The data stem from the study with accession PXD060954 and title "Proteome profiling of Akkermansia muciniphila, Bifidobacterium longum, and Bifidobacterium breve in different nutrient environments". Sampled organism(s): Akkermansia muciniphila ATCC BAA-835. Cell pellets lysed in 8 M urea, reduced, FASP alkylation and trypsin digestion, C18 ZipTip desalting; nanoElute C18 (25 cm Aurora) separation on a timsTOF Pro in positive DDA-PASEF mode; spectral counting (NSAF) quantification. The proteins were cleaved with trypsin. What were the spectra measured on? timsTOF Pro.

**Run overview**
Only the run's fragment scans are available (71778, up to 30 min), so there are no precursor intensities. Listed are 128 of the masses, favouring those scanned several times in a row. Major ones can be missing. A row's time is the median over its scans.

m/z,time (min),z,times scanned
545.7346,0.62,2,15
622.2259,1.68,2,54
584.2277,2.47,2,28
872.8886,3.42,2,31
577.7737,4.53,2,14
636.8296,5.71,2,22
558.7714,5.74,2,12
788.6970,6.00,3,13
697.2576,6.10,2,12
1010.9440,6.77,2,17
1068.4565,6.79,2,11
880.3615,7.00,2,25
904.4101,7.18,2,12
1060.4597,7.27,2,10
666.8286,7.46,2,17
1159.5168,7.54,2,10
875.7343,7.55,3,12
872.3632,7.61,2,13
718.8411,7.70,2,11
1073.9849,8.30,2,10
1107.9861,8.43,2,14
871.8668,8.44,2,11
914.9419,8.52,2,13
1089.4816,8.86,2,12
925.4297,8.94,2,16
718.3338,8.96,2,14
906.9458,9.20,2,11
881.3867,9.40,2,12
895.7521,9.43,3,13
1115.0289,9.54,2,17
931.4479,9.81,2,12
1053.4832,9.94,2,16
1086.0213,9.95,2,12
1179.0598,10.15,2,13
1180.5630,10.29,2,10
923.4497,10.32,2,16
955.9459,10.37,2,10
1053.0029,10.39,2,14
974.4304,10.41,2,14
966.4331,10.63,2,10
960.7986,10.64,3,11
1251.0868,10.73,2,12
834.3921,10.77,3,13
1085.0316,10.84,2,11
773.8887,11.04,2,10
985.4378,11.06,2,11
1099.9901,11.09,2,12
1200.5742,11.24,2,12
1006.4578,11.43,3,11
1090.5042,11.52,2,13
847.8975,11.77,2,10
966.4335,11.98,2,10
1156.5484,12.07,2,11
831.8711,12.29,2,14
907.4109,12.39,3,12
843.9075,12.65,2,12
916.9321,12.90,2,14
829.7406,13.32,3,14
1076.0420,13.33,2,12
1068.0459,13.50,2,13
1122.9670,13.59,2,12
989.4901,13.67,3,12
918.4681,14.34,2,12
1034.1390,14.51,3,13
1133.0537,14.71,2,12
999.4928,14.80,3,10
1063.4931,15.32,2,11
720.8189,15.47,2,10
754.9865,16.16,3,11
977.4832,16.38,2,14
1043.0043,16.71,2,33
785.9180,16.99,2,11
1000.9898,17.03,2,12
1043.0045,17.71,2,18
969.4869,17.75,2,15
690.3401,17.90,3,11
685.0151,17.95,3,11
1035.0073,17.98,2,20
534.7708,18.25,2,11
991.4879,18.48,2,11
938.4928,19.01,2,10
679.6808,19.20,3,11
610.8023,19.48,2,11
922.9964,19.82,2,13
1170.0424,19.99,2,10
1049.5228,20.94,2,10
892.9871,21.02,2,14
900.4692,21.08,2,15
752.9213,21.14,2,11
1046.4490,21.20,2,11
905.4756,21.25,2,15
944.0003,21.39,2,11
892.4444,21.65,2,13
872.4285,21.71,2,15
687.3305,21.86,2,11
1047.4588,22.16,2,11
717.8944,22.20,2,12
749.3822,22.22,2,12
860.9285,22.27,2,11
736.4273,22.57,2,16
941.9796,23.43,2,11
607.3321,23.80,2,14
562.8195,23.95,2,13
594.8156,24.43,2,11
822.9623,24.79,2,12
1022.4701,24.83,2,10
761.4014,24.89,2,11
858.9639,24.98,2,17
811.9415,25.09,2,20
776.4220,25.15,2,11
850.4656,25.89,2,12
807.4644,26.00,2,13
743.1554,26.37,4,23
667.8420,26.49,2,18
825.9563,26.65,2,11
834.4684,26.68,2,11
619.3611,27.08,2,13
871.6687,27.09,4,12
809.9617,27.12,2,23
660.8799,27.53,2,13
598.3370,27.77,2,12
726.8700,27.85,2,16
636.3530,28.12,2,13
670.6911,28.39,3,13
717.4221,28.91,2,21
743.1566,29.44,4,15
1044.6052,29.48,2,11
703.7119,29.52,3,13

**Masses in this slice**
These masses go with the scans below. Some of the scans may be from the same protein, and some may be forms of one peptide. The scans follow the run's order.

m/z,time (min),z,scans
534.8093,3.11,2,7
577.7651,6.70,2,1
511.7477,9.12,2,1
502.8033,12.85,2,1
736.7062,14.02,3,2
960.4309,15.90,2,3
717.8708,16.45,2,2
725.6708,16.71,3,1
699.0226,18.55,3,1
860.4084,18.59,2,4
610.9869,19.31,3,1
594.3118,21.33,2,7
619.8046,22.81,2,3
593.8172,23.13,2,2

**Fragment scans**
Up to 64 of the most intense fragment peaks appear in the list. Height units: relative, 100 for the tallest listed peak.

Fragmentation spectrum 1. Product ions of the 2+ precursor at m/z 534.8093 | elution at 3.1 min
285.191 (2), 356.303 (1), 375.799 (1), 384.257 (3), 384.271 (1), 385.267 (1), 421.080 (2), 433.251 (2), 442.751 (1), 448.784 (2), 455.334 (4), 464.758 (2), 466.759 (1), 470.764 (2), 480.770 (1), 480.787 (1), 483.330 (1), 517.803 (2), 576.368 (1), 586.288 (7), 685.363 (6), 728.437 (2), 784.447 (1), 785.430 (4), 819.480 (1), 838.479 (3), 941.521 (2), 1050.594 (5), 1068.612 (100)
Labelled peaks: 586.29 [y6] | 685.36 [y7 +V] | 784.45 [y8 +V] | 470.76 [y10++ +GV] | 285.19 [b3 +KGV] | 384.26 [b4 +V] | 483.33 [b5 +V] | 728.44 [b8 +SGT] | 433.25 [b9++ +H] | 455.33 [a5] | 1068.61 [prec]
Potential peptides:
#1 KGVVVSGTHGK (firm)

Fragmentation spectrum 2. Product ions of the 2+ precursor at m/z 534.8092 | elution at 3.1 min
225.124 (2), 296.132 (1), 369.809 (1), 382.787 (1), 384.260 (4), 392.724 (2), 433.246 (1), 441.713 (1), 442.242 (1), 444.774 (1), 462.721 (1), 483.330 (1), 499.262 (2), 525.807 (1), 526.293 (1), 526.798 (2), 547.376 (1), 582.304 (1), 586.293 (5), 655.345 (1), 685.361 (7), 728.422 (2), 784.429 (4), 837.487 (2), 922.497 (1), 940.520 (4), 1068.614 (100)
The same precursor as scan 1 and at about the same time. The peaks in common include that scan's b4, b5, b8, b9++, y6, y7 and y8.
Labelled peaks: 442.24 [y4] | 499.26 [y5 +G] | 586.29 [y6 +S] | 685.36 [y7 +V] | 784.43 [y8 +V] | 392.72 [y8++] | 940.52 [y10 +GV] | 384.26 [b4] | 483.33 [b5 +V] | 728.42 [b8 +SGT] | 433.25 [b9++ +H] | 922.50 [b10 +G] | 525.81 [prec-H2O++] | 526.29 [prec-NH3++] | 1068.61 [prec]
Potential peptides:
#1 KGVVVSGTHGK (firm)

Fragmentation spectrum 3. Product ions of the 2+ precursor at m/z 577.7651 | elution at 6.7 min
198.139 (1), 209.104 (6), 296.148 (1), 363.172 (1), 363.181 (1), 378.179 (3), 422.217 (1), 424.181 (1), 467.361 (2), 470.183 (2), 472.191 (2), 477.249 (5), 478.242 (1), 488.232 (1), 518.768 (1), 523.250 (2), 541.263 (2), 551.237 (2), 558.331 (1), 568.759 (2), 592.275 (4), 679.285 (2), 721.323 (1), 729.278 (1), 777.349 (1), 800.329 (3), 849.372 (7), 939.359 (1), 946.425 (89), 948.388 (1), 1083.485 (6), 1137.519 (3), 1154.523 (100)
Labelled peaks: 378.18 [y3 +C[Carbamidomethyl]AK] | 477.25 [y4 +V] | 592.28 [y5 +D] | 721.32 [y6 +E] | 849.37 [y8 +GA] | 946.43 [y9 +P] | 1083.49 [y10 +H] | 209.10 [b2 +AH] | 363.18 [b4 +PG] | 777.35 [b8] | 568.76 [prec-H2O++] | 1154.52 [prec]
Potential peptides:
#1 AHPGAEDVC[Carbamidomethyl]AK (firm)

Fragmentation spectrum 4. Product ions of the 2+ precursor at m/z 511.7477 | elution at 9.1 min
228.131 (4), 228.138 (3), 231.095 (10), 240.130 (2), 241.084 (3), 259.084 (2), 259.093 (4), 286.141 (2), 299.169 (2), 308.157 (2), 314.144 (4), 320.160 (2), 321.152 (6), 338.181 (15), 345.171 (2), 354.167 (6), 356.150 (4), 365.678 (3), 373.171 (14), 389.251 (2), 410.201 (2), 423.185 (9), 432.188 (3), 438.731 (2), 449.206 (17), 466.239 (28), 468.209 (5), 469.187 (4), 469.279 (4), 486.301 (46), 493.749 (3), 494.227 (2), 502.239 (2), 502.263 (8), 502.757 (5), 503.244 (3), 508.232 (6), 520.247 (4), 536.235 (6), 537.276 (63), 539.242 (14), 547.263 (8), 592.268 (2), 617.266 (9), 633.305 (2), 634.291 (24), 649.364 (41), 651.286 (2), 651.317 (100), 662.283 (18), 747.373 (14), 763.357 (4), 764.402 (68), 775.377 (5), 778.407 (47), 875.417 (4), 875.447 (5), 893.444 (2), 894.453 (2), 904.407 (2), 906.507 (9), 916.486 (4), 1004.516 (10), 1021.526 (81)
Labelled peaks: 338.18 [y2 +YR] | 466.24 [y3 +Q] | 537.28 [y4 +A] | 651.32 [y5 +N] | 764.40 [y6 +L] | 893.44 [y7 +E] | 259.09 [b2 +EE] | 321.15 [y2-NH3] | 520.25 [y4-NH3] | 634.29 [y5-NH3] | 747.37 [y6-NH3] | 241.08 [b2-H2O] | 354.17 [b3-H2O] | 468.21 [b4-H2O] | 469.19 [b4-NH3] | 539.24 [b5-H2O] | 231.10 [a2] | 228.13 [int. LN] | 299.17 [int. LNA] | 314.14 [int. NAQ] | 894.45 [y7 M+1]
Potential peptides:
#1 EELNAQYR (firm)

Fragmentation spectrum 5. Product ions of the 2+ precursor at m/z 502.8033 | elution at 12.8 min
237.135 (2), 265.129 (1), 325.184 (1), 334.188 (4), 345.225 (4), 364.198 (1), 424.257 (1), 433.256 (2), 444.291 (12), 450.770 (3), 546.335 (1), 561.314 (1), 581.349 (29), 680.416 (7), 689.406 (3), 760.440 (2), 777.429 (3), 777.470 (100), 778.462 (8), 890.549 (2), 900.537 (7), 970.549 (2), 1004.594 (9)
Labelled peaks: 345.23 [y3 +IGR] | 444.29 [y4 +V] | 581.35 [y5 +H] | 680.42 [y6 +V] | 777.47 [y7 +P] | 890.55 [y8 +I] | 325.18 [b3 +NIP] | 424.26 [b4 +V] | 561.31 [b5 +H] | 760.44 [y7-NH3] | 1004.59 [prec] | 237.14 [int. VH] | 334.19 [int. PVH] | 433.26 [int. PVHV] | 546.34 [int. PVHVI]
Potential peptides:
#1 NIPVHVIGR (firm)

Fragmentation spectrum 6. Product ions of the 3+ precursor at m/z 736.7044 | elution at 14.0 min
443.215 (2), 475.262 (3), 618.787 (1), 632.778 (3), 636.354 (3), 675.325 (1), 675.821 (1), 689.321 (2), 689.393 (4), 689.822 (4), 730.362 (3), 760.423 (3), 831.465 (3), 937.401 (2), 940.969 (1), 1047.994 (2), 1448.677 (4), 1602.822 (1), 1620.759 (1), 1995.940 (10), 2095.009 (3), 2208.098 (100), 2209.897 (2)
Labelled peaks: 475.26 [y4] | 689.39 [y6 +TL] | 760.42 [y7 +A] | 831.47 [y8 +A] | 636.35 [y12++] | 1602.82 [y15 +GHH] | 940.97 [y17++ +DY] | 1995.94 [y18 +D] | 2095.01 [y19 +V] | 1047.99 [y19++] | 443.22 [b4] | 937.40 [b8] | 632.78 [b11++ +PTE] | 689.32 [b12++ +I] | 1448.68 [b13 +A] | 1620.76 [b15 +AT] | 2208.10 [prec] | 689.82 [b12++ M+1]
Potential peptides:
#1 IVDDYGHHPTEIAATLQTAR (firm)

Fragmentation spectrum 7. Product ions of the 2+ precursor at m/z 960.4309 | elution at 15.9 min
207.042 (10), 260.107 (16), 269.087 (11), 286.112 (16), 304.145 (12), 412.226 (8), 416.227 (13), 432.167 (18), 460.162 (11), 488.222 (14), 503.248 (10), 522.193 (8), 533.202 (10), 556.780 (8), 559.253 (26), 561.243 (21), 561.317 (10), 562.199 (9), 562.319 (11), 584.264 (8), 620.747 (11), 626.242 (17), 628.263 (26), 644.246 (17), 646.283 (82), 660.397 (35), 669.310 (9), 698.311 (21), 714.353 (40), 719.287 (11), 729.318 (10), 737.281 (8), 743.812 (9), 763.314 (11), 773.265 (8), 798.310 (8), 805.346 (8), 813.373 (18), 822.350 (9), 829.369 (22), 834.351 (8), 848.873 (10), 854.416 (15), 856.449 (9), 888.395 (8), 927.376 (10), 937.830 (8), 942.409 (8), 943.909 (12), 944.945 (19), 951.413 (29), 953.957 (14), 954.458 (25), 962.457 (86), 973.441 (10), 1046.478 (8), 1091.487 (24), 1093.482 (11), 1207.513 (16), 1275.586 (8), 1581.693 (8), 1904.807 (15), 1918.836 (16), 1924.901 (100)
Labelled peaks: no ion series assigned
Potential peptides: unassigned

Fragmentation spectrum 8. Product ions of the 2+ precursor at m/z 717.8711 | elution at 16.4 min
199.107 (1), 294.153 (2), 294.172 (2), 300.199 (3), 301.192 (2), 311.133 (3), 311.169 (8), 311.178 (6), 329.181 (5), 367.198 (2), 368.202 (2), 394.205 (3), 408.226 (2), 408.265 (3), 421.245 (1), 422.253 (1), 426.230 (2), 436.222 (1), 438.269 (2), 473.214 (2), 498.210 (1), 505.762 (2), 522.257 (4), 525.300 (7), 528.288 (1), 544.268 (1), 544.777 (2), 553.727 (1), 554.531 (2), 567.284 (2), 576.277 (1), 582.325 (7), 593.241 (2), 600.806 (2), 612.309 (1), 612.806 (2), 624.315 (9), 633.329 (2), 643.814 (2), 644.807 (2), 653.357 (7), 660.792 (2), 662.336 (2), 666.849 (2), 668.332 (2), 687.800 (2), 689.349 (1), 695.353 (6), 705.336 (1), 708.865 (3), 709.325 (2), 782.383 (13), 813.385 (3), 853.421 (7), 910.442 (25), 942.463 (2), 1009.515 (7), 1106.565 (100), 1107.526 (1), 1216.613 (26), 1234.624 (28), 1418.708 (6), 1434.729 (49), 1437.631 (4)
Labelled peaks: 624.32 [y5] | 695.35 [y6 +A] | 782.38 [y7 +S] | 853.42 [y8 +A] | 910.44 [y9 +G] | 1009.52 [y10 +V] | 1106.57 [y11 +P] | 1234.62 [y12 +Q] | 329.18 [b3 +LSQ] | 426.23 [b4 +P] | 525.30 [b5 +V] | 582.33 [b6 +G] | 653.36 [b7 +A] | 544.78 [y11-H2O++] | 1216.61 [y12-H2O] | 311.17 [b3-H2O] | 408.23 [b4-H2O] | 708.87 [prec-H2O++] | 1434.73 [prec]
Potential peptides:
#1 LSQPVGASAGC[Carbamidomethyl]IFK (firm)

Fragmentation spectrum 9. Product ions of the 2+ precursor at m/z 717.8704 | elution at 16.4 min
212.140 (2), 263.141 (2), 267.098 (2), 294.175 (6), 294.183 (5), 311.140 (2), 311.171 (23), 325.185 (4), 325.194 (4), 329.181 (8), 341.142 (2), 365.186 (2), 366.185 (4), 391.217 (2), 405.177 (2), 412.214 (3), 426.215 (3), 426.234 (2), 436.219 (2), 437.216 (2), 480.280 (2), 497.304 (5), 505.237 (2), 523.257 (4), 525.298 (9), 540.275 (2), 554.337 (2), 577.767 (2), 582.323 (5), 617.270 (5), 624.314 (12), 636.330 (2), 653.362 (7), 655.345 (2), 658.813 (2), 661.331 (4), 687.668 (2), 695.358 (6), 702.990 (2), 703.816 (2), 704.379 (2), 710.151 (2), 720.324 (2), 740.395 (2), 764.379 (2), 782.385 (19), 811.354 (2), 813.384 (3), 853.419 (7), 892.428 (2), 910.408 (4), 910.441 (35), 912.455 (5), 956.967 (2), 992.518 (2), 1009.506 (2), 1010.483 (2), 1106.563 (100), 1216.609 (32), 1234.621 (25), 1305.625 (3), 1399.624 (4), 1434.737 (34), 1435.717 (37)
Same precursor as scan 8 and at about the same time. The peaks in common include scan 8's y5, y6, y7, y8, y9, y10, y11 and y12.
Labelled peaks: 294.18 [y2 +FK] | 624.31 [y5 +GC[Carbamidomethyl]I] | 695.36 [y6 +A] | 782.39 [y7 +S] | 853.42 [y8 +A] | 910.44 [y9 +G] | 1009.51 [y10 +V] | 1106.56 [y11 +P] | 1234.62 [y12 +Q] | 661.33 [y13++ +S] | 329.18 [b3 +LSQ] | 426.23 [b4 +P] | 525.30 [b5 +V] | 582.32 [b6 +G] | 653.36 [b7 +A] | 740.40 [b8 +S] | 764.38 [y7-H2O] | 892.43 [y9-H2O] | 1216.61 [y12-H2O] | 311.17 [b3-H2O] | 636.33 [b7-NH3] | 497.30 [a5] | 1434.74 [prec] | 325.19 [int. QPV]
Potential peptides:
#1 LSQPVGASAGC[Carbamidomethyl]IFK (firm)

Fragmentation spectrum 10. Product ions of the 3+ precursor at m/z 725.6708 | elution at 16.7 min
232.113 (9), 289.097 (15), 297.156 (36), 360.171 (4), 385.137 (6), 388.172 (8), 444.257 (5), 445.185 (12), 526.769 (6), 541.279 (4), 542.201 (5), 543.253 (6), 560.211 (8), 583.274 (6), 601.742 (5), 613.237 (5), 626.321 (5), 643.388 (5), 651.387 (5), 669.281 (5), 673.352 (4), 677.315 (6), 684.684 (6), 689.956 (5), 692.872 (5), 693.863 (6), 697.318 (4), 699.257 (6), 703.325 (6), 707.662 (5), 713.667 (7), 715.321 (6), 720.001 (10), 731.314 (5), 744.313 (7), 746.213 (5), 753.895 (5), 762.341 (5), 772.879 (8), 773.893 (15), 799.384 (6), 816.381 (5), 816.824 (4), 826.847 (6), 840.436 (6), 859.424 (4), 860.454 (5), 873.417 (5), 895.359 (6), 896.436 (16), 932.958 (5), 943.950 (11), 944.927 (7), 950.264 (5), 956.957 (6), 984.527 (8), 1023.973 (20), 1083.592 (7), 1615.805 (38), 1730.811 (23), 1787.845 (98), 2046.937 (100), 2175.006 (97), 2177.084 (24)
Labelled peaks: 984.53 [y8] | 1083.59 [y9 +V] | 692.87 [y12++ +VSD] | 772.88 [y13++ +C[Carbamidomethyl]] | 1615.81 [y14 +A] | 1730.81 [y15 +D] | 1787.85 [y16 +G] | 943.95 [y17++ +V] | 2046.94 [y18 +C[Carbamidomethyl]] | 1023.97 [y18++] | 289.10 [b3 +GAC[Carbamidomethyl]] | 388.17 [b4 +V] | 445.19 [b5 +G] | 560.21 [b6 +D] | 799.38 [y14-H2O++] | 542.20 [b6-H2O] | 613.24 [b7-H2O] | 360.17 [a4] | 720.00 [prec-NH3+++] | 2175.01 [prec]
Potential peptides:
#1 GAC[Carbamidomethyl]VGDAC[Carbamidomethyl]VSDVHANFIINR (good)

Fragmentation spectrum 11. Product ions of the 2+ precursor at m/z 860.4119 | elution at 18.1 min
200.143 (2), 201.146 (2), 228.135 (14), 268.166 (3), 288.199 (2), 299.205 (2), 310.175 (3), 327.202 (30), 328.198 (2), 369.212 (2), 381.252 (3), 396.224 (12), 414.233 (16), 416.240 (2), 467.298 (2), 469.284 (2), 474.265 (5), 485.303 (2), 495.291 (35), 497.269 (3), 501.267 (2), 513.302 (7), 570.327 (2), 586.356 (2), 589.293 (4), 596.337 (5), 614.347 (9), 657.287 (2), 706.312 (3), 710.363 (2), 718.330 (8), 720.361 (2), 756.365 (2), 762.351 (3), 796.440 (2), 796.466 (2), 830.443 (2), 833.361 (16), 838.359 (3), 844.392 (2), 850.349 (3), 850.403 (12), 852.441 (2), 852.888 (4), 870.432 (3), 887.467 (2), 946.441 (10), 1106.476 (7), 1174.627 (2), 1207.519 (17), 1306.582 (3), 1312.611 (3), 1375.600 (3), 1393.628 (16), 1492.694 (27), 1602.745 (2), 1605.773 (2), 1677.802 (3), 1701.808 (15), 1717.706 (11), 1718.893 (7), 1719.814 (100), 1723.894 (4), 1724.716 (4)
Labelled peaks: 288.20 [y2 +IR] | 474.27 [y4 +GE] | 589.29 [y5 +D] | 718.33 [y6 +E] | 833.36 [y7 +D] | 946.44 [y8 +L] | 1106.48 [y9 +C[Carbamidomethyl]] | 1207.52 [y10 +T] | 1306.58 [y11 +V] | 1393.63 [y12 +S] | 1492.69 [y13 +V] | 1605.77 [y14 +L] | 228.14 [b2 +NL] | 327.20 [b3 +V] | 414.23 [b4 +S] | 513.30 [b5 +V] | 614.35 [b6 +T] | 887.47 [b8 +C[Carbamidomethyl]L] | 1375.60 [y12-H2O] | 310.18 [b3-NH3] | 396.22 [b4-H2O] | 495.29 [b5-H2O] | 596.34 [b6-H2O] | 756.37 [b7-H2O] | 870.43 [b8-NH3] | 200.14 [a2] | 299.21 [a3] | 586.36 [a6] | 1719.81 [prec]
Potential peptides:
#1 NLVSVTC[Carbamidomethyl]LDEDGEIR (firm)

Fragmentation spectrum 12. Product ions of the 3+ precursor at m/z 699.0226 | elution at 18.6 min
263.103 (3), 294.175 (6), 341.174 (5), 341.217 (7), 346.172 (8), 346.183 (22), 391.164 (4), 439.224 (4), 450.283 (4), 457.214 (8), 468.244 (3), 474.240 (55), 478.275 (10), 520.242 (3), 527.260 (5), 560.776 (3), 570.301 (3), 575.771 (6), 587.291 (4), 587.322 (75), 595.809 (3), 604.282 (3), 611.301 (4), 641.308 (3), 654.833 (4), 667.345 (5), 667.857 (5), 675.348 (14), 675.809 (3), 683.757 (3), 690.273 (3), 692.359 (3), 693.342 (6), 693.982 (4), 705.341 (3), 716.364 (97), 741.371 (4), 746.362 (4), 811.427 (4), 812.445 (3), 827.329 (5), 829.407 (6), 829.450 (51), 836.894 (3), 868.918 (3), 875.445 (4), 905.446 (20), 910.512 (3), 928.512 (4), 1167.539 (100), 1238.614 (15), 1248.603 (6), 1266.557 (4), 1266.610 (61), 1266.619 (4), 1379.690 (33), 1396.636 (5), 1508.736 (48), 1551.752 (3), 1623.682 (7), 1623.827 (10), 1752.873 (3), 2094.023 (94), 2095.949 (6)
Labelled peaks: 346.18 [y3 +GNR] | 474.24 [y4 +Q] | 587.32 [y5 +I] | 716.36 [y6 +E] | 829.45 [y7 +L] | 928.51 [y8 +V] | 595.81 [y10++ +FD] | 341.22 [b4] | 478.28 [b5 +H] | 905.45 [b10] | 1167.54 [b12 +FD] | 1266.61 [b13 +V] | 1379.69 [b14 +L] | 1508.74 [b15 +E] | 875.45 [b17++ +IQ] | 457.21 [y4-NH3] | 570.30 [y5-NH3] | 910.51 [y8-H2O] | 587.29 [y10-NH3++] | 868.92 [y16-H2O++] | 1248.60 [b13-H2O] | 450.28 [a5] | 1238.61 [a13] | 693.34 [prec-NH3+++] | 263.10 [int. FD]
Potential peptides:
#1 GAVIHPSGGEFDVLEIQGNR (good)

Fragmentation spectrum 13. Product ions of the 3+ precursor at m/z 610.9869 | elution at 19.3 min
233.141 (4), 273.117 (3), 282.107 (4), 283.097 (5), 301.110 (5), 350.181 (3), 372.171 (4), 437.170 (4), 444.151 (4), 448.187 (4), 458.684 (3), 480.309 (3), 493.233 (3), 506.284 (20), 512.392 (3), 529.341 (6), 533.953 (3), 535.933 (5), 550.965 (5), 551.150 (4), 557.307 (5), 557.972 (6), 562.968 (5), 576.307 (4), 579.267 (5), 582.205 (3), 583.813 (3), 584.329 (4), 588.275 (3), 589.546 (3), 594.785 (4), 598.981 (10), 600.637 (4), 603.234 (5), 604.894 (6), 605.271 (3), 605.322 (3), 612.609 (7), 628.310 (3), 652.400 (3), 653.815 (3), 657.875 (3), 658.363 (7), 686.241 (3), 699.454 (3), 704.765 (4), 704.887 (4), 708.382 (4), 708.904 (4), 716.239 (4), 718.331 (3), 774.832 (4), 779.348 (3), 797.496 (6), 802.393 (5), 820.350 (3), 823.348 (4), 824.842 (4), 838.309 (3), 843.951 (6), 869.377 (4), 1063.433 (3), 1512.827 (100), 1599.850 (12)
Labelled peaks: 529.34 [y5] | 699.45 [y7 +AV] | 584.33 [y11++] | 657.88 [y12++ +F] | 708.38 [y13++ +T] | 1512.83 [y14 +P] | 1599.85 [y15 +S] | 533.95 [y15+++] | 843.95 [y16++ +S] | 562.97 [y16+++] | 301.11 [b4-H2O] | 605.32 [prec-NH3+++]
Potential peptides:
#1 SGSSPTFFHSPAVVALAR (good)

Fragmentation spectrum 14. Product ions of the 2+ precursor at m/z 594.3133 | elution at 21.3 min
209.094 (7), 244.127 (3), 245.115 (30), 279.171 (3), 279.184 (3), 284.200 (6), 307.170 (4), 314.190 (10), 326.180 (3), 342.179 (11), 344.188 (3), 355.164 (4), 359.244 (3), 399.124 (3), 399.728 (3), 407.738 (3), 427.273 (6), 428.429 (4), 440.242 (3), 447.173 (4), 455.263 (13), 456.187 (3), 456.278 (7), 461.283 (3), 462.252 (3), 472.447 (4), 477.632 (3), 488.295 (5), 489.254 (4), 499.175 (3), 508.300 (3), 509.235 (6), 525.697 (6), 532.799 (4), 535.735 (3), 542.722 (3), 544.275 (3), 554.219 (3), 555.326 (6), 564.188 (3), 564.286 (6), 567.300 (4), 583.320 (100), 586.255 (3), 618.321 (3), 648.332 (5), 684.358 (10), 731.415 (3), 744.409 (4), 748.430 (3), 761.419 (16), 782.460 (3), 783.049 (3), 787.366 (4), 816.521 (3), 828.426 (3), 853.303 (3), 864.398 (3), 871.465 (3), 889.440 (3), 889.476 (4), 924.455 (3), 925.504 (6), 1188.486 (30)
Labelled peaks: no ion series assigned
Potential peptides: unidentified

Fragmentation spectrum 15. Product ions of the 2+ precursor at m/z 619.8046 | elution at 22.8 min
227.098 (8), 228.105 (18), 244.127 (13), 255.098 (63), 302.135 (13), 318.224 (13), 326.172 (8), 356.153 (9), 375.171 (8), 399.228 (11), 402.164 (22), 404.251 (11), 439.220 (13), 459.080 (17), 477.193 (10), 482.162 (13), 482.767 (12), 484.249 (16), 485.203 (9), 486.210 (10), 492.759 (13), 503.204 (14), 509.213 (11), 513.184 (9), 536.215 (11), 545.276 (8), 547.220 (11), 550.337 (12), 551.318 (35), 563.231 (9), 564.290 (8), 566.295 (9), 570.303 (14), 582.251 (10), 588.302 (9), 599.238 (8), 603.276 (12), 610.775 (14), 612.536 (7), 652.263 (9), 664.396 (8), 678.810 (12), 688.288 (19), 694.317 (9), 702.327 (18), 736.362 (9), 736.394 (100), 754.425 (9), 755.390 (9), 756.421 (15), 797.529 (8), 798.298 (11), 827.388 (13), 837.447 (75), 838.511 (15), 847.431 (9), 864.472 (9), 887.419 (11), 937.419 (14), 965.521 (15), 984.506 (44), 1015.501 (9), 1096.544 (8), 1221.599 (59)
Labelled peaks: no ion series assigned
Potential peptides: none found

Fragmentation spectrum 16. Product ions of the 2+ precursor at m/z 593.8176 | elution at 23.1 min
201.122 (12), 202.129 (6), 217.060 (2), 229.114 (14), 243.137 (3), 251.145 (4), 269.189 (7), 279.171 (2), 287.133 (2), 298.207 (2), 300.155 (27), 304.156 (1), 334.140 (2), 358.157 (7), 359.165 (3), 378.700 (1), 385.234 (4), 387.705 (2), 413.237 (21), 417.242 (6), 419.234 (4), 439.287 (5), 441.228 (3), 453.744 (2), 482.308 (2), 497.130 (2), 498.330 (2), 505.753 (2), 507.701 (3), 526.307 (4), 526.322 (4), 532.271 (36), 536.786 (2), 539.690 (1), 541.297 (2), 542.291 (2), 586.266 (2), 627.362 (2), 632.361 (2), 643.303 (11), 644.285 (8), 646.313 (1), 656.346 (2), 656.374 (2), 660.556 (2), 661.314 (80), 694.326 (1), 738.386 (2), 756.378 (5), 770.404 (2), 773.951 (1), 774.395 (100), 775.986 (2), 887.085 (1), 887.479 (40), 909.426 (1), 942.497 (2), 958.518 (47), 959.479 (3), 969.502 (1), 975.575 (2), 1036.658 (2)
Labelled peaks: 304.16 [y2 +ER] | 417.24 [y3 +L] | 532.27 [y4 +D] | 661.31 [y5 +E] | 774.40 [y6 +L] | 387.71 [y6++] | 887.48 [y7 +L] | 958.52 [y8 +A] | 229.11 [b2 +DL] | 300.16 [b3 +A] | 413.24 [b4 +L] | 526.32 [b5 +L] | 287.13 [y2-NH3] | 643.30 [y5-H2O] | 644.29 [y5-NH3] | 756.38 [y6-H2O] | 378.70 [y6-H2O++] | 201.12 [a2] | 498.33 [a5] | 358.16 [int. LED]
Potential peptides:
#1 DLALLEDLER (firm)

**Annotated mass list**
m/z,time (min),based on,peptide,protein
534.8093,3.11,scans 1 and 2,KGVVVSGTHGK,murB
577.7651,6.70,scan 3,AHPGAEDVC[Carbamidomethyl]AK,murB
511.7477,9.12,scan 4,EELNAQYR,murB
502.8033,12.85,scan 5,NIPVHVIGR,murB
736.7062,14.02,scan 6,IVDDYGHHPTEIAATLQTAR,murB
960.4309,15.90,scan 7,unlabelled,-
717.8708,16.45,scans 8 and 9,LSQPVGASAGC[Carbamidomethyl]IFK,murB
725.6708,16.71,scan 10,GAC[Carbamidomethyl]VGDAC[Carbamidomethyl]VSDVHANFIINR,murB
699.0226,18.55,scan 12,GAVIHPSGGEFDVLEIQGNR,murB
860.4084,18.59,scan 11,NLVSVTC[Carbamidomethyl]LDEDGEIR,murB
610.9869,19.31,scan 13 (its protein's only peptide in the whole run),SGSSPTFFHSPAVVALAR,DUF4230 domain-containing protein (B2UN84) (rests on one peptide)
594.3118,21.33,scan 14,unlabelled,-
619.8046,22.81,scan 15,unlabelled,-
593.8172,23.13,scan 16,DLALLEDLER,murB

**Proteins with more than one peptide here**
- Scans 1, 2, 3, 4, 5, 6, 8, 9, 10, 11, 12 and 16: 10 peptides of Multifunctional fusion protein (murB, B2UPW2). These scans cover residues 116-126, 226-236, 331-350, 460-469, 518-526, 539-558, 610-624, 629-636, 674-687 and 705-724 of its 765 residues.